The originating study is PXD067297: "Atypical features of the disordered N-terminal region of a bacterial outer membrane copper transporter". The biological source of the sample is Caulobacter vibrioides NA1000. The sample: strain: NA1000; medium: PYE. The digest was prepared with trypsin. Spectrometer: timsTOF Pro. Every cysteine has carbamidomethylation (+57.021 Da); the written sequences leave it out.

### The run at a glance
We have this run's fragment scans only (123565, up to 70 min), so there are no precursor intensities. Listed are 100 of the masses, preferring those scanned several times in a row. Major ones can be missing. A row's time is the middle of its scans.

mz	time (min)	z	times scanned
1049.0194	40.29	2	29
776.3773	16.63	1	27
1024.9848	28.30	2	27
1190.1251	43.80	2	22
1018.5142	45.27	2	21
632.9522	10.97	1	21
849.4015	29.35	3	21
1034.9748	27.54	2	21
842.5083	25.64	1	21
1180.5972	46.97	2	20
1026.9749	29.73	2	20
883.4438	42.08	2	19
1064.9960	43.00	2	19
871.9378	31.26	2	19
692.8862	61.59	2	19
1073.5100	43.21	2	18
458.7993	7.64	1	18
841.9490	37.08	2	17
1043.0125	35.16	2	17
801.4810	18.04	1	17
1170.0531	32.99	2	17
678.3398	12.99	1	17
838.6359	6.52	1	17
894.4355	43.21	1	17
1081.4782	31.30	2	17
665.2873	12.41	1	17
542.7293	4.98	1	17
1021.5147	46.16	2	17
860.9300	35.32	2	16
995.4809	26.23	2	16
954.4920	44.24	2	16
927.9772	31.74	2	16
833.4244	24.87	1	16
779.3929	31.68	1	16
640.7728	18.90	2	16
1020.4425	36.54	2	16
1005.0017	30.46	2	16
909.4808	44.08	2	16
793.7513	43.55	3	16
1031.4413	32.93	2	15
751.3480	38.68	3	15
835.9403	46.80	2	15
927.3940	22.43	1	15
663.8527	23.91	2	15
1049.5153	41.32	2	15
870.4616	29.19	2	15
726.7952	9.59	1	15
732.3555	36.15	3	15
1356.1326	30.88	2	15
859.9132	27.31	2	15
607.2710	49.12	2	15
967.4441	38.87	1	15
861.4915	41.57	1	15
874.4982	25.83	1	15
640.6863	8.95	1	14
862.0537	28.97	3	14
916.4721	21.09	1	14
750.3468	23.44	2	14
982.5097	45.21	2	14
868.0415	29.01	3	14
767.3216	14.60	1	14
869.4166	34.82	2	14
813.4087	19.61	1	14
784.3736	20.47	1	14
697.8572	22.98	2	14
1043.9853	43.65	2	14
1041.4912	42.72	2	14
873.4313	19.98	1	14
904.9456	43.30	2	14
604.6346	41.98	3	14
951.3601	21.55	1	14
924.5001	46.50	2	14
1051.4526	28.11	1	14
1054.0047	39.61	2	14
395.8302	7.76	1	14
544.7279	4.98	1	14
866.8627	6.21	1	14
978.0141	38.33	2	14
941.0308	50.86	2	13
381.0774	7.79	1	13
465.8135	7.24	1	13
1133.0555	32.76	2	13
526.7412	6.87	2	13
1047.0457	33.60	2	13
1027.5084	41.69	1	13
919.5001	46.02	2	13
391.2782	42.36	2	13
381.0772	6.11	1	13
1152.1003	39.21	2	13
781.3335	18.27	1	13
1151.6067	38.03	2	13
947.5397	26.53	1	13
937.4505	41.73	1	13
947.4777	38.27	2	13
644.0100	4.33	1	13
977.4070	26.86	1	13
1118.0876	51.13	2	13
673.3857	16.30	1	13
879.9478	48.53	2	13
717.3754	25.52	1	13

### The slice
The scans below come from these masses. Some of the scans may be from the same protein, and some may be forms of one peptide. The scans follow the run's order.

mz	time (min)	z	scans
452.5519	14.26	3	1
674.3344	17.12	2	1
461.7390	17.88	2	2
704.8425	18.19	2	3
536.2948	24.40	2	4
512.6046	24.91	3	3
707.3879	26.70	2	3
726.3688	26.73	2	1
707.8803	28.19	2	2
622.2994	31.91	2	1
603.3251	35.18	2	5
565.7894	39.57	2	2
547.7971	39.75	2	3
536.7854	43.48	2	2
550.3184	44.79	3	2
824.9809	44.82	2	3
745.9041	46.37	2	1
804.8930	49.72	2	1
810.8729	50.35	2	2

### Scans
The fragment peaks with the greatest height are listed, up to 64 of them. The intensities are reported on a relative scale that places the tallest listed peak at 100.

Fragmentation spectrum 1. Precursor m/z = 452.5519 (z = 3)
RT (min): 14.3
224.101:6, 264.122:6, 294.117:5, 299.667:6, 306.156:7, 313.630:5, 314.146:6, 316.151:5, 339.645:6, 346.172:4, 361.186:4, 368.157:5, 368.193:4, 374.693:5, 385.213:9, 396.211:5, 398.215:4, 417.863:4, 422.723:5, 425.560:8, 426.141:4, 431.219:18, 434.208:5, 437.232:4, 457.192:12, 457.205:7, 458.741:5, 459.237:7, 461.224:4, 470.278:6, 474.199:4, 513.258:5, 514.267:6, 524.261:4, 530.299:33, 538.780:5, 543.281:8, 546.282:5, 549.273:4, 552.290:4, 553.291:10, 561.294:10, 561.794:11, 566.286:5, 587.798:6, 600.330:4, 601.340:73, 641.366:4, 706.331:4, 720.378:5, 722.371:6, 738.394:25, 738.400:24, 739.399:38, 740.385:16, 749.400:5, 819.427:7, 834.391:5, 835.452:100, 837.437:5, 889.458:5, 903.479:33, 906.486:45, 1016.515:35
Suggested sequence: SM[Oxidation]SQAPHAQNLR
Probability: 99%
From: Acetyl-CoA acetyltransferase (CCNA_00544, A0A0H3C5Q0)
Peaks accounted for: 306.16 internal APH, 314.15 internal AQN, 361.19 y6-NH3++, 385.21 y3-NH3+, 431.22 p-CH4SO+++, 457.21 b5-CH4SO+, 530.30 y4+, 552.29 y10-H2O++, 561.29 y10++, 561.79 y10++ iso1, 601.34 y5+, 738.40 y6+, 835.45 y7+, 889.46 y8-NH3+, 906.49 y8+

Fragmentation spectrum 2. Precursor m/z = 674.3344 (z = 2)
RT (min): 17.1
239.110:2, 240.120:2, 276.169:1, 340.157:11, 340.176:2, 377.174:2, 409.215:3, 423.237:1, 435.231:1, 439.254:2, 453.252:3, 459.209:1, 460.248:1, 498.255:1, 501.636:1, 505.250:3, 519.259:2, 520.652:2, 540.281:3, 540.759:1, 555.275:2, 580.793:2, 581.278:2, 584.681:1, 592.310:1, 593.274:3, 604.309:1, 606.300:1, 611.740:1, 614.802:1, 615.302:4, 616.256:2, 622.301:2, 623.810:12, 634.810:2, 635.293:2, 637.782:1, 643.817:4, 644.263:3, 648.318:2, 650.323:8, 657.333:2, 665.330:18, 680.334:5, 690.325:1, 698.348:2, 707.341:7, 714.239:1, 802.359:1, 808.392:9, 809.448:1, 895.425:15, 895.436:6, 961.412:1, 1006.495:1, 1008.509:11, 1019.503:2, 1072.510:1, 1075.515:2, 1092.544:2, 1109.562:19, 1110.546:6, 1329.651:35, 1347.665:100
Suggested sequence: THTISTGPGGYTR
Probability: 99%
From: Glutamate-1-semialdehyde 2,1-aminomutase (CCNA_03241, A0A0H3CCT4)
Peaks accounted for: 239.11 b2+, 276.17 y2+, 340.16 b3+, 435.23 b4-H2O+, 453.25 b4+, 540.28 b5+, 555.28 y11++, 614.80 y12-H2O++, 615.30 y12-NH3++, 623.81 y12++, 650.32 y6+, 665.33 p-H2O++, 680.33 b7-H2O+, 690.33 y7-NH3+, 698.35 b7+, 707.34 y7+, 808.39 y8+, 895.43 y9+, 1008.51 y10+, 1072.51 b11+, 1092.54 y11-NH3+, 1109.56 y11+, 1347.67 p+

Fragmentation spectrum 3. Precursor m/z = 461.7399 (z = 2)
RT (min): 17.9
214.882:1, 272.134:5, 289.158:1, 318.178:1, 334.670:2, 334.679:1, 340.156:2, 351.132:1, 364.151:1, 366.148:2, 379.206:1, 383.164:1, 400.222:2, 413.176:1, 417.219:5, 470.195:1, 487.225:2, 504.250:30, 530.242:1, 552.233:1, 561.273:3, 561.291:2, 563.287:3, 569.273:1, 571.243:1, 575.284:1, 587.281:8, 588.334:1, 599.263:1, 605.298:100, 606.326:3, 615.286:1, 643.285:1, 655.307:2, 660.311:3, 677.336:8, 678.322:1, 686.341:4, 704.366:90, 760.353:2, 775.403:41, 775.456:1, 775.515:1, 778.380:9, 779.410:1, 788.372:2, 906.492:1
Suggested sequence: FAVTSQNR
Probability: 99%
From: Acetyl-CoA acetyltransferase (CCNA_00544, A0A0H3C5Q0)
Peaks accounted for: 272.13 y2-NH3+, 289.16 y2+, 318.18 b3+, 417.22 y3+, 487.23 y4-NH3+, 504.25 y4+, 605.30 y5+, 704.37 y6+, 775.40 y7+

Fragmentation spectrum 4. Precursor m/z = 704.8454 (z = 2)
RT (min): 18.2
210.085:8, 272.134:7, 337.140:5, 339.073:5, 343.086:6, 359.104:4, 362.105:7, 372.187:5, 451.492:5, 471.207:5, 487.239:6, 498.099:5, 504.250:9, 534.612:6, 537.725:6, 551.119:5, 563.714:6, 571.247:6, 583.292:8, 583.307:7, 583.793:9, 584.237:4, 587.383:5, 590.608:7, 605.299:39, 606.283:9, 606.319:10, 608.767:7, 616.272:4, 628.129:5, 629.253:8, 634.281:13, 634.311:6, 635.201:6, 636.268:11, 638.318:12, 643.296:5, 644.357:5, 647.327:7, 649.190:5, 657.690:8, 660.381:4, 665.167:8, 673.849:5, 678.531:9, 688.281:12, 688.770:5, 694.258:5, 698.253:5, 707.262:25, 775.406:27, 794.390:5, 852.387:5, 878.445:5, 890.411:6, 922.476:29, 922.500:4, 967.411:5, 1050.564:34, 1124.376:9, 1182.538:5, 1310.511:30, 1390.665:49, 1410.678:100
Relative to scan 3, the neutral mass is about 486.21 Da heavier. The peaks in common include that scan's y4+, y5+ and y7+.
Suggested sequence: DQDKFAVTSQNR
Probability: 99%
From: Acetyl-CoA acetyltransferase (CCNA_00544, A0A0H3C5Q0)
Peaks accounted for: 272.13 y2-NH3+, 372.19 internal QDK, 504.25 y4+, 583.31 y10++, 605.30 y5+, 606.28 a5+, 616.27 b5-H2O+, 634.28 b5+, 638.32 y11-H2O++, 647.33 y11++, 688.28 b6-NH3+, 775.41 y7+, 922.48 y8+, 1050.56 y9+

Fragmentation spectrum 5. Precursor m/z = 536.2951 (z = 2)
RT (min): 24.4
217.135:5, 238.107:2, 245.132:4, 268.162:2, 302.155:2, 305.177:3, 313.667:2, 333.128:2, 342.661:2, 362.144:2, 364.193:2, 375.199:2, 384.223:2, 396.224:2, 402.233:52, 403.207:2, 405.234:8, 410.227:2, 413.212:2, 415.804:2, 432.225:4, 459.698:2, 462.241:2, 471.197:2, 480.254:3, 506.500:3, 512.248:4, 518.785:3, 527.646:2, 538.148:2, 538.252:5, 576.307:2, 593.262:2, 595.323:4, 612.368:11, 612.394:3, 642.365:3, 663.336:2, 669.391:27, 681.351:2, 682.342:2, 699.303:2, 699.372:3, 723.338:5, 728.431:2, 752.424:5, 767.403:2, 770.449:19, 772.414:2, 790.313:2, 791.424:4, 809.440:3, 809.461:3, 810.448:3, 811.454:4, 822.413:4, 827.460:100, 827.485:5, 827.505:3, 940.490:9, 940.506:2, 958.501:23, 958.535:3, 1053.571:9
Suggested sequence: IMGTGPIPASK
Probability: 99%
From: Acetyl-CoA acetyltransferase (CCNA_00544, A0A0H3C5Q0)
Peaks accounted for: 217.14 a2+, 245.13 b2+, 268.16 internal GPI, 302.16 b3+, 305.18 y3+, 384.22 y4-H2O+, 402.23 y4+, 403.21 b4+, 405.23 y9-H2O++, 612.37 y6+, 669.39 y7+, 752.42 y8-H2O+, 767.40 b8+, 770.45 y8+, 809.46 y9-H2O+, 827.46 y9+, 940.49 y10-H2O+, 958.50 y10+

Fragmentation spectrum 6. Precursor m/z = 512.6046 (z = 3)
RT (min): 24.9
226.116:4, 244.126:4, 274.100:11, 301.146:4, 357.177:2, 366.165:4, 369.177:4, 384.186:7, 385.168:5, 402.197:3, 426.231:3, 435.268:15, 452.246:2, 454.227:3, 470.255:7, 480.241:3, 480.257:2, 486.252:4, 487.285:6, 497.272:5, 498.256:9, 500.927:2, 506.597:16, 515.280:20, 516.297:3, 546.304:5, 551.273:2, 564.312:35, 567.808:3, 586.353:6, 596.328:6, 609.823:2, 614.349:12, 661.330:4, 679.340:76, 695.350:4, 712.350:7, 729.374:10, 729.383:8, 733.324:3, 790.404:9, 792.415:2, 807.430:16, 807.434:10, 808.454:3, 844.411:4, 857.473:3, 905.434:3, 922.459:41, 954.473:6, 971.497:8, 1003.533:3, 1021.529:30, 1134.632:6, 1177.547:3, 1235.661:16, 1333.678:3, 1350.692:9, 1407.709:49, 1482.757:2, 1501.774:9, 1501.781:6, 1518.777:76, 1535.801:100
Suggested sequence: KGDTIVDKDEFIR
Probability: 99%
From: Acetyl-CoA acetyltransferase (CCNA_00544, A0A0H3C5Q0)
Peaks accounted for: 244.13 internal DK, 274.10 internal GDT, 301.15 b3+, 384.19 b4-H2O+, 385.17 b4-NH3+, 402.20 b4+, 435.27 y3+, 487.29 a5+, 497.27 b5-H2O+, 498.26 b5-NH3+, 506.60 p-H2O+++, 515.28 b5+, 546.30 y4-H2O+, 551.27 b10++, 564.31 y4+, 567.81 y9++, 586.35 a6+, 609.82 y10-NH3++, 614.35 b6+, 661.33 y5-H2O+, 679.34 y5+, 695.35 y12-H2O++, 712.35 b7-NH3+, 729.37 b7+, 790.40 y6-NH3+, 807.43 y6+, 857.47 b8+, 905.43 y7-NH3+, 922.46 y7+, 1021.53 y8+, 1235.66 y10+, 1350.69 y11+, 1407.71 y12+, 1535.80 p+

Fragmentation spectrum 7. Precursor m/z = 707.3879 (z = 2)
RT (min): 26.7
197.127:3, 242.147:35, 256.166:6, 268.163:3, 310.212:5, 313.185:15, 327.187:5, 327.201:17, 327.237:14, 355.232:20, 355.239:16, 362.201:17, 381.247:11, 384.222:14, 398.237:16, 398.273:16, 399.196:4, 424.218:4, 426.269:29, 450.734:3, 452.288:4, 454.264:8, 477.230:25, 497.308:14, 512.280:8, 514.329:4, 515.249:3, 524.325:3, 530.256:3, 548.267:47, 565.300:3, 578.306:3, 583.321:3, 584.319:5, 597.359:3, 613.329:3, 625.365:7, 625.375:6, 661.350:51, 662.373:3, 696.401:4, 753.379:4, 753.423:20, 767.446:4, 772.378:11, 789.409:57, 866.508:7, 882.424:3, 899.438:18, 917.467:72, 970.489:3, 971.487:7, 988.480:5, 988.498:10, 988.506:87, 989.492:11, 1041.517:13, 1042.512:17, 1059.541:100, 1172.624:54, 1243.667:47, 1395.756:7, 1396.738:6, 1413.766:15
Suggested sequence: AVALAAQQIADGSAK
Probability: 99%
From: Acetyl-CoA acetyltransferase (CCNA_00544, A0A0H3C5Q0)
Peaks accounted for: 242.15 b3+, 256.17 internal ALA, 313.19 internal QIA, 327.20 internal ALAA, 327.24 a4+, 355.23 b4+, 362.20 y4+, 384.22 internal LAAQ, 398.27 a5+, 399.20 internal AAQQ, 426.27 b5+, 477.23 y5+, 497.31 b6+, 530.26 y6-H2O+, 548.27 y6+, 578.31 y12-NH3++, 613.33 y13-H2O++, 625.37 b7+, 661.35 y7+, 753.42 b8+, 772.38 y8-NH3+, 789.41 y8+, 866.51 b9+, 917.47 y9+, 970.49 y10-H2O+, 988.51 y10+, 1042.51 y11-NH3+, 1059.54 y11+, 1172.62 y12+, 1243.67 y13+, 1413.77 p+

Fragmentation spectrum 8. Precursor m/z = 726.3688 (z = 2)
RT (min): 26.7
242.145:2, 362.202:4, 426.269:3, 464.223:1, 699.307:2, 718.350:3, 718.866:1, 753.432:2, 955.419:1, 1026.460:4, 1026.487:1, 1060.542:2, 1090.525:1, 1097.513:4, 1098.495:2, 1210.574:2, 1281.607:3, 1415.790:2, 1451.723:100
Relative to scan 7, this peptide measures about 37.96 Da heavier. Shared peaks include scan 7's b3+, b5+, b8+ and y4+. Shifted by that mass: that scan's y7+ to 699.31, y9+ to 955.42, y10+ to 1026.46, y11+ to 1097.51, y12+ to 1210.57.
Suggested sequence: AVALAAQQIADGSAK and a potassium ion in place of a proton (+37.956 Da), position not fixed by the fragments
Probability: 90%
From: Acetyl-CoA acetyltransferase (CCNA_00544, A0A0H3C5Q0)
Peaks accounted for: 242.15 b3+, 362.20 y4+, 426.27 b5+, 699.31 y7+, 753.43 b8+, 955.42 y9+, 1026.46 y10+, 1090.53 b11+, 1097.51 y11+, 1210.57 y12+, 1281.61 y13+, 1451.72 p+

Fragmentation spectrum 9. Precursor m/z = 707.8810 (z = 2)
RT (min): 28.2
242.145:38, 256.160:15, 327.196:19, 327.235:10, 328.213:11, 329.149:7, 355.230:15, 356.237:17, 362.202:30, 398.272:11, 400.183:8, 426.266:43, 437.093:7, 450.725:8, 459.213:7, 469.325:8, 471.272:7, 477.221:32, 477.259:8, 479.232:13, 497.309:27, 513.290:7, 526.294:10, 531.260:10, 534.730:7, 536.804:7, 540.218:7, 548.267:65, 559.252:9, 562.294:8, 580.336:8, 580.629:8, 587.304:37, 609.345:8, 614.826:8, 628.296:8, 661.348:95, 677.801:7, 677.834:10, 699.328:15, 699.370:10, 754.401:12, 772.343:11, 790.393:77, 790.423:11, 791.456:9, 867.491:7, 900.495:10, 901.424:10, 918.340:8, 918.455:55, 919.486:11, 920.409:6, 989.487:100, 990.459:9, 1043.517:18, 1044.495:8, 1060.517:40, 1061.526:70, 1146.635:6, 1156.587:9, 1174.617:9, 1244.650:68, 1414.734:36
Relative to scan 7, this peptide measures about 0.99 Da heavier. Shared peaks include that scan's b4+, b5+, b6+, y4+, y5+, y6+ and y7+. Shifted by that mass: scan 7's b8+ to 754.40, b9+ to 867.49, y8+ to 790.39, y9+ to 918.46, y10+ to 989.49.
Suggested sequence: AVALAAQQ[Deamidated]IADGSAK
Probability: 99%
From: Acetyl-CoA acetyltransferase (CCNA_00544, A0A0H3C5Q0)
Peaks accounted for: 327.24 a4+, 355.23 b4+, 362.20 y4+, 398.27 a5+, 400.18 internal AAQQ[Deamidated], 426.27 b5+, 450.73 y9-H2O++, 459.21 y5-H2O+, 477.22 y5+, 497.31 b6+, 548.27 y6+, 587.30 y12++, 661.35 y7+, 699.37 p-NH3++, 754.40 b8+, 790.39 y8+, 867.49 b9+, 901.42 y9-NH3+, 918.46 y9+, 989.49 y10+, 1043.52 y11-NH3+, 1060.52 y11+, 1156.59 y12-NH3+, 1244.65 y13+

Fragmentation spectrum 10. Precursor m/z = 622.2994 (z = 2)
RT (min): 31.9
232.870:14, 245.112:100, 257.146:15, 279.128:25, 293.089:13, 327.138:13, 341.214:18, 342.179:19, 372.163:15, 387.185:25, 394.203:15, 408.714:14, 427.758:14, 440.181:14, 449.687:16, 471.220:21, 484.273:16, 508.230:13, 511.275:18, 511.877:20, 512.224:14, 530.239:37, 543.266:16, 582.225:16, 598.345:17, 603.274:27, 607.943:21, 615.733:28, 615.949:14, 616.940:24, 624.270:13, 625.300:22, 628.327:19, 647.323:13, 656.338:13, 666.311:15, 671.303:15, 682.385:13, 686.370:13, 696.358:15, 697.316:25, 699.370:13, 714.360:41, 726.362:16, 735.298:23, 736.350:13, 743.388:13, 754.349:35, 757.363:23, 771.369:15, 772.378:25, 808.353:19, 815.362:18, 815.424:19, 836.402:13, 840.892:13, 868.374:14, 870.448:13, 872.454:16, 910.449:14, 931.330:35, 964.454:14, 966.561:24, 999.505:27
Suggested sequence: IASWANAGVEPE
Probability: 35%
Lower-ranked matches: none of these (65%)
From: Acetyl-CoA acetyltransferase (CCNA_00544, A0A0H3C5Q0), if the peptide is right
Peaks accounted for: 245.11 y2+, 342.18 internal NAGV, 372.16 internal WAN, 511.28 b5-H2O+, 530.24 y5+, 625.30 b6-H2O+, 696.36 b7-H2O+, 697.32 y7-H2O+, 714.36 b7+, 754.35 b8-NH3+, 771.37 b8+, 870.45 b9+, 999.51 b10+

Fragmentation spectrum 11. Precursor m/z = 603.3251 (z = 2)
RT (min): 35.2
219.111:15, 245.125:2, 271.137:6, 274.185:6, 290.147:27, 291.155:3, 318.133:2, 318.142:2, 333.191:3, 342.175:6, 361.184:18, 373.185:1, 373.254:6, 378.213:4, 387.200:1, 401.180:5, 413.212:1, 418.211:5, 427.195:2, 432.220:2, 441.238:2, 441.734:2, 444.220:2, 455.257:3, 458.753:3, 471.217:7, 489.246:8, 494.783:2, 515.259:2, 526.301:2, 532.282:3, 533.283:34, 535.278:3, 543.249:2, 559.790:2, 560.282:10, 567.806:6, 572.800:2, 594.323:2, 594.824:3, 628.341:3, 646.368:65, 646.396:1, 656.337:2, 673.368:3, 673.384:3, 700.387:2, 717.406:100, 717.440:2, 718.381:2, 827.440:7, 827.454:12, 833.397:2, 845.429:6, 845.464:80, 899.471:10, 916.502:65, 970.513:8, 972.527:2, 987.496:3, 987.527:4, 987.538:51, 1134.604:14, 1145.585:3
Suggested sequence: AFAAQALCVVR
Probability: 99%
From: Acetyl-CoA acetyltransferase (CCNA_00544, A0A0H3C5Q0)
Peaks accounted for: 219.11 b2+, 271.14 internal AAQ, 274.19 y2+, 290.15 b3+, 333.19 a4+, 342.18 internal AAQA, 361.18 b4+, 373.25 y3+, 458.75 y8++, 489.25 b5+, 532.28 a6+, 533.28 y4+, 543.25 b6-NH3+, 560.28 b6+, 567.81 y10++, 594.32 p-H2O++, 646.37 y5+, 656.34 b7-NH3+, 673.37 b7+, 700.39 y6-NH3+, 717.41 y6+, 833.40 b8+, 845.46 y7+, 899.47 y8-NH3+, 916.50 y8+, 970.51 y9-NH3+, 987.54 y9+, 1134.60 y10+

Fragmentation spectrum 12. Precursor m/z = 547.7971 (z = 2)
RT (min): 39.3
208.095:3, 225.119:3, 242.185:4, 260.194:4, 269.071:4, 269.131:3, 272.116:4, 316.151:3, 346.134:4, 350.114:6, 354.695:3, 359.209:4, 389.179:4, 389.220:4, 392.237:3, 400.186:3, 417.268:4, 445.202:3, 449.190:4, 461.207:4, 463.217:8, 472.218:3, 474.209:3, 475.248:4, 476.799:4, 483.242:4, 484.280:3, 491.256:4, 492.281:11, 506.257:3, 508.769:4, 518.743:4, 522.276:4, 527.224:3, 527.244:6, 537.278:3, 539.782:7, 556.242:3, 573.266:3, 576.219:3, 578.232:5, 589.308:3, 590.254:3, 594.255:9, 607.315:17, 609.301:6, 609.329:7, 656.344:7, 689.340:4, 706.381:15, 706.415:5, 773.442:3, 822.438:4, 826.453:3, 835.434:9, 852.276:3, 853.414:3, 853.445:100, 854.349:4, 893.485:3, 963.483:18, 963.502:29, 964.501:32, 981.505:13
Suggested sequence: LQFVDTMIK
Probability: 99%
From: Acetyl-CoA acetyltransferase (CCNA_00544, A0A0H3C5Q0)
Peaks accounted for: 242.19 y2-H2O+, 260.19 y2+, 316.15 internal VDT, 389.22 b3+, 461.21 internal DTMI, 463.22 internal FVDT, 491.26 y8++, 492.28 y4+, 589.31 y5-H2O+, 607.32 y5+, 706.38 y6+, 835.43 y7-H2O+, 853.45 y7+, 963.50 y8-H2O+, 964.50 y8-H2O+ iso1, 981.51 y8+

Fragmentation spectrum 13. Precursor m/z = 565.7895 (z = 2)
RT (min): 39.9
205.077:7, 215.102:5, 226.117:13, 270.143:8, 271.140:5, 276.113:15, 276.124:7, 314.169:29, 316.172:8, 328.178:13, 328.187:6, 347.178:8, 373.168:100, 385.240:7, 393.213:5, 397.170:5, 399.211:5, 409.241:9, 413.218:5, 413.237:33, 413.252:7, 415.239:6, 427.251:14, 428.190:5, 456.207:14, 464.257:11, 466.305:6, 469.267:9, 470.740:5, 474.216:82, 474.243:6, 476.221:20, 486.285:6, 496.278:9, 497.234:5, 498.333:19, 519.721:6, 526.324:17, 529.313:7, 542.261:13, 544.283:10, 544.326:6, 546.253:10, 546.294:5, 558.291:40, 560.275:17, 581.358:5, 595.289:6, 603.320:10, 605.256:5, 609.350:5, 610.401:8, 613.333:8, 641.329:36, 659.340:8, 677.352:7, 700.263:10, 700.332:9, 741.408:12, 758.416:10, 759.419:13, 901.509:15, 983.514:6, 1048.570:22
Suggested sequence: VVDVLMTPAGE
Probability: 99%
From: hydroxymethylpyrimidine kinase (CCNA_03331, A0A0H3CC24)
Peaks accounted for: 205.08 y2+, 226.12 internal PAG, 270.14 internal TPA, 276.11 y3+, 314.17 b3+, 328.19 internal DVL, 373.17 y4+, 385.24 a4+, 413.24 b4+, 427.25 internal VDVL, 456.21 y5-H2O+, 474.22 y5+, 526.32 b5+, 605.26 y6+, 700.33 y7-H2O+, 758.42 b7+, 983.51 b10+

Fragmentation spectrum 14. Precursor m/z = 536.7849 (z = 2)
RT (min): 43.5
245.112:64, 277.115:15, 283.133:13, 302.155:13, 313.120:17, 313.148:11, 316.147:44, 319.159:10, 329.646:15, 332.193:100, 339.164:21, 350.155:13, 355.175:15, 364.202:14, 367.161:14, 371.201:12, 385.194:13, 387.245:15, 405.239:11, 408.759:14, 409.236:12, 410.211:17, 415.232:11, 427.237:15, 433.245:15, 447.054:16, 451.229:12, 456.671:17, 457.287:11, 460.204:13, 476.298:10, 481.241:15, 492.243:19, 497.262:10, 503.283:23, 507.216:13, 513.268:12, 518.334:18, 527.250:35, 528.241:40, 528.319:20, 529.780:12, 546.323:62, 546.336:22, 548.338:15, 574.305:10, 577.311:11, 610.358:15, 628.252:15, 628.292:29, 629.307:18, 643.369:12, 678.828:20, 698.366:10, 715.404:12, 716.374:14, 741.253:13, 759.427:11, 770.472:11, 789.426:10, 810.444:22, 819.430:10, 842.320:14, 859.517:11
Suggested sequence: AFLLTPNAPE
Probability: 98%
From: hydroxymethylpyrimidine kinase (CCNA_03331, A0A0H3CC24)
Peaks accounted for: 245.11 y2+, 313.15 internal TPN, 316.15 y3+, 332.19 b3+, 527.25 y5+, 528.32 b5-H2O+, 546.32 b5+, 628.29 y6+, 643.37 b6+, 810.44 b8-H2O+

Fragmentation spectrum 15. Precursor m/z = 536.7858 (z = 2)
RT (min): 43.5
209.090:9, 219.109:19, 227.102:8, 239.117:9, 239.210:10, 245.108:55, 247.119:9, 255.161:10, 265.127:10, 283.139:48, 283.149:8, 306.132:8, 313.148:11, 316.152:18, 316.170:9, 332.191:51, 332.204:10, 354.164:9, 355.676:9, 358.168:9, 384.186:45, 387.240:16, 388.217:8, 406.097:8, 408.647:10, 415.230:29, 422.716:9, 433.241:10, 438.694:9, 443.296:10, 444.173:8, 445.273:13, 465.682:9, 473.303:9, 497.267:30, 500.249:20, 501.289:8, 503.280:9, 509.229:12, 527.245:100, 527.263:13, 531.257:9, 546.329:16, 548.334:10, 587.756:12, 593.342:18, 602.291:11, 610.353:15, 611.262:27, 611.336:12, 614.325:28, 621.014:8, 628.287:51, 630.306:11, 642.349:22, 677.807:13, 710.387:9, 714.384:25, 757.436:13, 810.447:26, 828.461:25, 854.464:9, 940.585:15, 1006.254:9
The same precursor as scan 14 and at about the same time. The peaks in common include scan 14's b3+, b5+, y3+, y5+ and y6+.
Suggested sequence: AFLLTPNAPE
Probability: 99%
From: hydroxymethylpyrimidine kinase (CCNA_03331, A0A0H3CC24)
Peaks accounted for: 219.11 b2+, 227.10 y2-H2O+, 283.14 internal PNA, 313.15 internal TPN, 316.15 y3+, 332.19 b3+, 384.19 internal TPNA, 445.27 b4+, 509.23 y5-H2O+, 527.25 y5+, 546.33 b5+, 611.26 y6-NH3+, 628.29 y6+, 757.44 b7+, 810.45 b8-H2O+, 828.46 b8+, 854.46 y8+

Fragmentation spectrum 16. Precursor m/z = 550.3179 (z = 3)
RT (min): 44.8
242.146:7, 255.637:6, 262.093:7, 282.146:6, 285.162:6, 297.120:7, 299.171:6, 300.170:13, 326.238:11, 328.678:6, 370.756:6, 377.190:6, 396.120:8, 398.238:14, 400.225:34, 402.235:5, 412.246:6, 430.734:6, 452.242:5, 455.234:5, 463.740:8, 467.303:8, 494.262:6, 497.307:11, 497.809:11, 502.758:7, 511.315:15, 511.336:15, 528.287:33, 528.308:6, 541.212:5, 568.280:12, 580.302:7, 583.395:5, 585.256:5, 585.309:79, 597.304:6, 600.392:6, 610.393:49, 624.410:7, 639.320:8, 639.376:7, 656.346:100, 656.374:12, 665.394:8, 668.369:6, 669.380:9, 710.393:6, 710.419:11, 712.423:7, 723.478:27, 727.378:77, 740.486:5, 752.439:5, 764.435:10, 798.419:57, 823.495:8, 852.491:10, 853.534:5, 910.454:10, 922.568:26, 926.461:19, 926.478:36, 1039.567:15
Suggested sequence: VILGQVLQAAAGQGPAR
Probability: 99%
From: Acetyl-CoA acetyltransferase (CCNA_00544, A0A0H3C5Q0)
Peaks accounted for: 299.17 internal LGQ, 326.24 b3+, 328.68 y7++, 398.24 internal LGQV, 400.23 y4+, 455.23 y10-NH3++, 463.74 y10++, 511.32 b5+, 528.29 y5+, 568.28 y6-NH3+, 585.31 y6+, 610.39 b6+, 639.32 y7-NH3+, 656.35 y7+, 710.39 y15-NH3++, 723.48 b7+, 727.38 y8+, 798.42 y9+, 922.57 b9+, 926.48 y10+, 1039.57 y11+

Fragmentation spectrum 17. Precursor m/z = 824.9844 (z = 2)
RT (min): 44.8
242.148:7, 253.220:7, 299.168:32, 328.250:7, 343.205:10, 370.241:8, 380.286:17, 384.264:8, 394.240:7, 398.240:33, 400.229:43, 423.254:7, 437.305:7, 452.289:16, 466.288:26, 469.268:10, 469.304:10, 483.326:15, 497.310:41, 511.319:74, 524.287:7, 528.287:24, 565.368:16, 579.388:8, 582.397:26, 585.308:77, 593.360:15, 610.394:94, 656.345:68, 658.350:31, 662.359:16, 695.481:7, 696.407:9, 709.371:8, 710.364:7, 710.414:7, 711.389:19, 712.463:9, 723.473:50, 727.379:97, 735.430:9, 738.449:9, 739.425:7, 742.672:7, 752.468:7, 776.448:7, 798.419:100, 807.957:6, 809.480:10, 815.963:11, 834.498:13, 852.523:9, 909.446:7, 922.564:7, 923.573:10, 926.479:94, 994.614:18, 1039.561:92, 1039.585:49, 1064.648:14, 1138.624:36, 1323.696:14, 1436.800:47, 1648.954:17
The same neutral mass as scan 16, at another charge and at about the same time. Shared peaks include scan 16's y4+, y5+, y6+, y7+, y8+, y9+, y10+ and y11+.
Suggested sequence: VILGQVLQAAAGQGPAR
Probability: 90%
From: Acetyl-CoA acetyltransferase (CCNA_00544, A0A0H3C5Q0)
Peaks accounted for: 242.15 internal LQ, 299.17 internal LGQ, 343.21 y3+, 398.24 internal LGQV, 400.23 y4+, 483.33 a5+, 511.32 b5+, 528.29 y5+, 582.40 a6+, 585.31 y6+, 593.36 b6-NH3+, 610.39 b6+, 656.35 y7+, 662.36 y14++, 695.48 a7+, 710.36 y8-NH3+, 723.47 b7+, 727.38 y8+, 798.42 y9+, 815.96 p-H2O++, 834.50 b8-NH3+, 909.45 y10-NH3+, 922.56 b9+, 926.48 y10+, 1039.56 y11+, 1064.65 b11+, 1138.62 y12+, 1323.70 y14+, 1436.80 y15+, 1648.95 p+

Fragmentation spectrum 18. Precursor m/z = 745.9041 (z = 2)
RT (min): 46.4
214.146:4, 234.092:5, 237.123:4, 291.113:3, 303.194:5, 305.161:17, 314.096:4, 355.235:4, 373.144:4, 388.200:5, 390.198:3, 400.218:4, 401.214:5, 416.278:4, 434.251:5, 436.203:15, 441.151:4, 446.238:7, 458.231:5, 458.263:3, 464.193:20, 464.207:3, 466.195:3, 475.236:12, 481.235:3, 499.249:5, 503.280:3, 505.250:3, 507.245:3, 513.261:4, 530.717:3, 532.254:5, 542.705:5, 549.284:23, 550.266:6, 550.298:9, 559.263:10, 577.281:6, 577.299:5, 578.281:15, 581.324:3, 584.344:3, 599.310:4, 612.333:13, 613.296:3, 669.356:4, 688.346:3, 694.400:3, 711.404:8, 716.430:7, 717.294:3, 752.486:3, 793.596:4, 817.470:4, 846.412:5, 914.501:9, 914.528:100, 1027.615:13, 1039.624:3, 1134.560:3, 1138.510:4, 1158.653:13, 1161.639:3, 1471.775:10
Suggested sequence: GAGFMLPTASAAIVGK
Probability: 90%
From: Glutamate-1-semialdehyde 2,1-aminomutase (CCNA_03241, A0A0H3CCT4)
Peaks accounted for: 355.24 internal AAIV, 436.20 a5+, 464.19 b5+, 499.25 internal PTASAA, 549.28 a6+, 559.26 b6-H2O+, 577.28 b6+, 716.43 y8+, 817.47 y9+, 846.41 b9+, 914.53 y10+, 1027.62 y11+, 1158.65 y12+

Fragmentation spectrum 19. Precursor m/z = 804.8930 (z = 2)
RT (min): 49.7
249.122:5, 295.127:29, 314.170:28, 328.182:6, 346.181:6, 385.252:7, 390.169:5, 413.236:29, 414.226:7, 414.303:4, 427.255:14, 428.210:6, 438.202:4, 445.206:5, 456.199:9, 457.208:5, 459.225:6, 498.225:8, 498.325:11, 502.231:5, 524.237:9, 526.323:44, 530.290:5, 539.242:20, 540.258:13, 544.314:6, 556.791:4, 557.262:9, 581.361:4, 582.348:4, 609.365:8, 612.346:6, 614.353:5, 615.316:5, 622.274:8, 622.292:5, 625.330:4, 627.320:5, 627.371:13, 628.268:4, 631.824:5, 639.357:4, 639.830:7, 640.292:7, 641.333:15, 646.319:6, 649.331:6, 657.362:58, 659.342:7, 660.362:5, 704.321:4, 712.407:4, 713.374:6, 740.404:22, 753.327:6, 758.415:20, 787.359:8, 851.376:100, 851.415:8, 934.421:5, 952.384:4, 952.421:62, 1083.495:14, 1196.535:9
Against scan 13, this peptide measures about 478.21 Da heavier. Shared peaks include scan 13's b3+, b4+, b5+ and b7+. Shifted by that mass: that scan's y4+ to 851.38 (y8+ here), y5+ to 952.42 (y9+ here).
Suggested sequence: VVDVLMTPAGETTFE
Probability: 90%
From: hydroxymethylpyrimidine kinase (CCNA_03331, A0A0H3CC24)
Peaks accounted for: 249.12 internal TF, 295.13 y2+, 314.17 b3+, 346.18 internal LMT, 413.24 b4+, 427.26 internal VDVL, 459.23 internal DVLM, 498.33 a5+, 526.32 b5+, 639.36 b6-H2O+, 657.36 b6+, 740.40 b7-H2O+, 758.42 b7+, 851.38 y8+, 934.42 y9-H2O+, 952.42 y9+, 1196.54 y11+

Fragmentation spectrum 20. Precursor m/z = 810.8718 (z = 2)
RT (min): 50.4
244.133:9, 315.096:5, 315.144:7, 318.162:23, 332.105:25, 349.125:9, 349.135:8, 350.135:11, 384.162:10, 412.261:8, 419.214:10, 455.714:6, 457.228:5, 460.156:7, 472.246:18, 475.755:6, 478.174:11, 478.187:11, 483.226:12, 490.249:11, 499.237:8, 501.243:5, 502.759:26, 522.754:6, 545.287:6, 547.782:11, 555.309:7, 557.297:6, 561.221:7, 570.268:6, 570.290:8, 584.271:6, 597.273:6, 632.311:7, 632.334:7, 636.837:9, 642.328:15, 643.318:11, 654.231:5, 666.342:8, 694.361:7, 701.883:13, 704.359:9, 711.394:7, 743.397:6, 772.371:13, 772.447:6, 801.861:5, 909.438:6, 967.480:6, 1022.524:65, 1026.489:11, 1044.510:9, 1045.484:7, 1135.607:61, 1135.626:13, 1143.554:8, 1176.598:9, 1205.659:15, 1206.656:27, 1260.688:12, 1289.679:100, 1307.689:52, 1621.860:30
Suggested sequence: AGWSVSDLDLVESNE
Probability: 90%
From: Acetyl-CoA acetyltransferase (CCNA_00544, A0A0H3C5Q0)
Peaks accounted for: 315.14 b3+, 332.11 y3-NH3+, 349.14 y3+, 384.16 b4-H2O+, 460.16 y4-H2O+, 478.17 y4+, 483.23 b5-H2O+, 501.24 b5+, 570.27 b6-H2O+, 801.86 p-H2O++, 1026.49 b10-H2O+, 1044.51 b10+, 1143.55 b11+

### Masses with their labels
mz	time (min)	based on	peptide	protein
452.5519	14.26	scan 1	SM[Oxidation]SQAPHAQNLR	Acetyl-CoA acetyltransferase (A0A0H3C5Q0)
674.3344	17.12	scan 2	THTISTGPGGYTR	Glutamate-1-semialdehyde 2,1-aminomutase (A0A0H3CCT4)
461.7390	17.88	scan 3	FAVTSQNR	Acetyl-CoA acetyltransferase (A0A0H3C5Q0)
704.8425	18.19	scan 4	DQDKFAVTSQNR	Acetyl-CoA acetyltransferase (A0A0H3C5Q0)
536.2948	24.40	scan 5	IMGTGPIPASK	Acetyl-CoA acetyltransferase (A0A0H3C5Q0)
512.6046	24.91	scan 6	KGDTIVDKDEFIR	Acetyl-CoA acetyltransferase (A0A0H3C5Q0)
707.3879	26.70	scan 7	AVALAAQQIADGSAK	Acetyl-CoA acetyltransferase (A0A0H3C5Q0)
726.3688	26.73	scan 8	AVALAAQQIADGSAK plus a potassium ion in place of a proton (+37.956 Da), site not determined	Acetyl-CoA acetyltransferase (A0A0H3C5Q0)
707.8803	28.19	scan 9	AVALAAQQ[Deamidated]IADGSAK	Acetyl-CoA acetyltransferase (A0A0H3C5Q0)
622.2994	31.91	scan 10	IASWANAGVEPE (only a guess)	Acetyl-CoA acetyltransferase (A0A0H3C5Q0), if the peptide is right
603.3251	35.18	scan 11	AFAAQALCVVR	Acetyl-CoA acetyltransferase (A0A0H3C5Q0)
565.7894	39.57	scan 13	VVDVLMTPAGE	hydroxymethylpyrimidine kinase (A0A0H3CC24)
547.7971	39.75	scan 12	LQFVDTMIK	Acetyl-CoA acetyltransferase (A0A0H3C5Q0)
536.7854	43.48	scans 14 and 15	AFLLTPNAPE	hydroxymethylpyrimidine kinase (A0A0H3CC24)
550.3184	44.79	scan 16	VILGQVLQAAAGQGPAR	Acetyl-CoA acetyltransferase (A0A0H3C5Q0)
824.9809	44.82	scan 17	VILGQVLQAAAGQGPAR	Acetyl-CoA acetyltransferase (A0A0H3C5Q0)
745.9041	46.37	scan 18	GAGFMLPTASAAIVGK	Glutamate-1-semialdehyde 2,1-aminomutase (A0A0H3CCT4)
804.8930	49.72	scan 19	VVDVLMTPAGETTFE	hydroxymethylpyrimidine kinase (A0A0H3CC24)
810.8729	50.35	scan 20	AGWSVSDLDLVESNE	Acetyl-CoA acetyltransferase (A0A0H3C5Q0)

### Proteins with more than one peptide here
- Scans 1, 3, 4, 5, 6, 7, 8, 9, 11, 12, 16, 17 and 20: 10 peptides of Acetyl-CoA acetyltransferase (CCNA_00544, A0A0H3C5Q0). These scans cover residues 51-67, 94-108, 117-128, 136-144, 173-184, 207-219, 286-296 and 302-327 of its 391 residues. Scan 10 may belong here too.
- Scans 2 and 18: 2 peptides of Glutamate-1-semialdehyde 2,1-aminomutase (CCNA_03241, A0A0H3CCT4). These scans cover residues 120-135 and 273-285 of its 466 residues.
- Scans 13, 14, 15 and 19: 3 peptides of hydroxymethylpyrimidine kinase (CCNA_03331, A0A0H3CC24). These scans cover residues 136-145 and 187-201 of its 267 residues.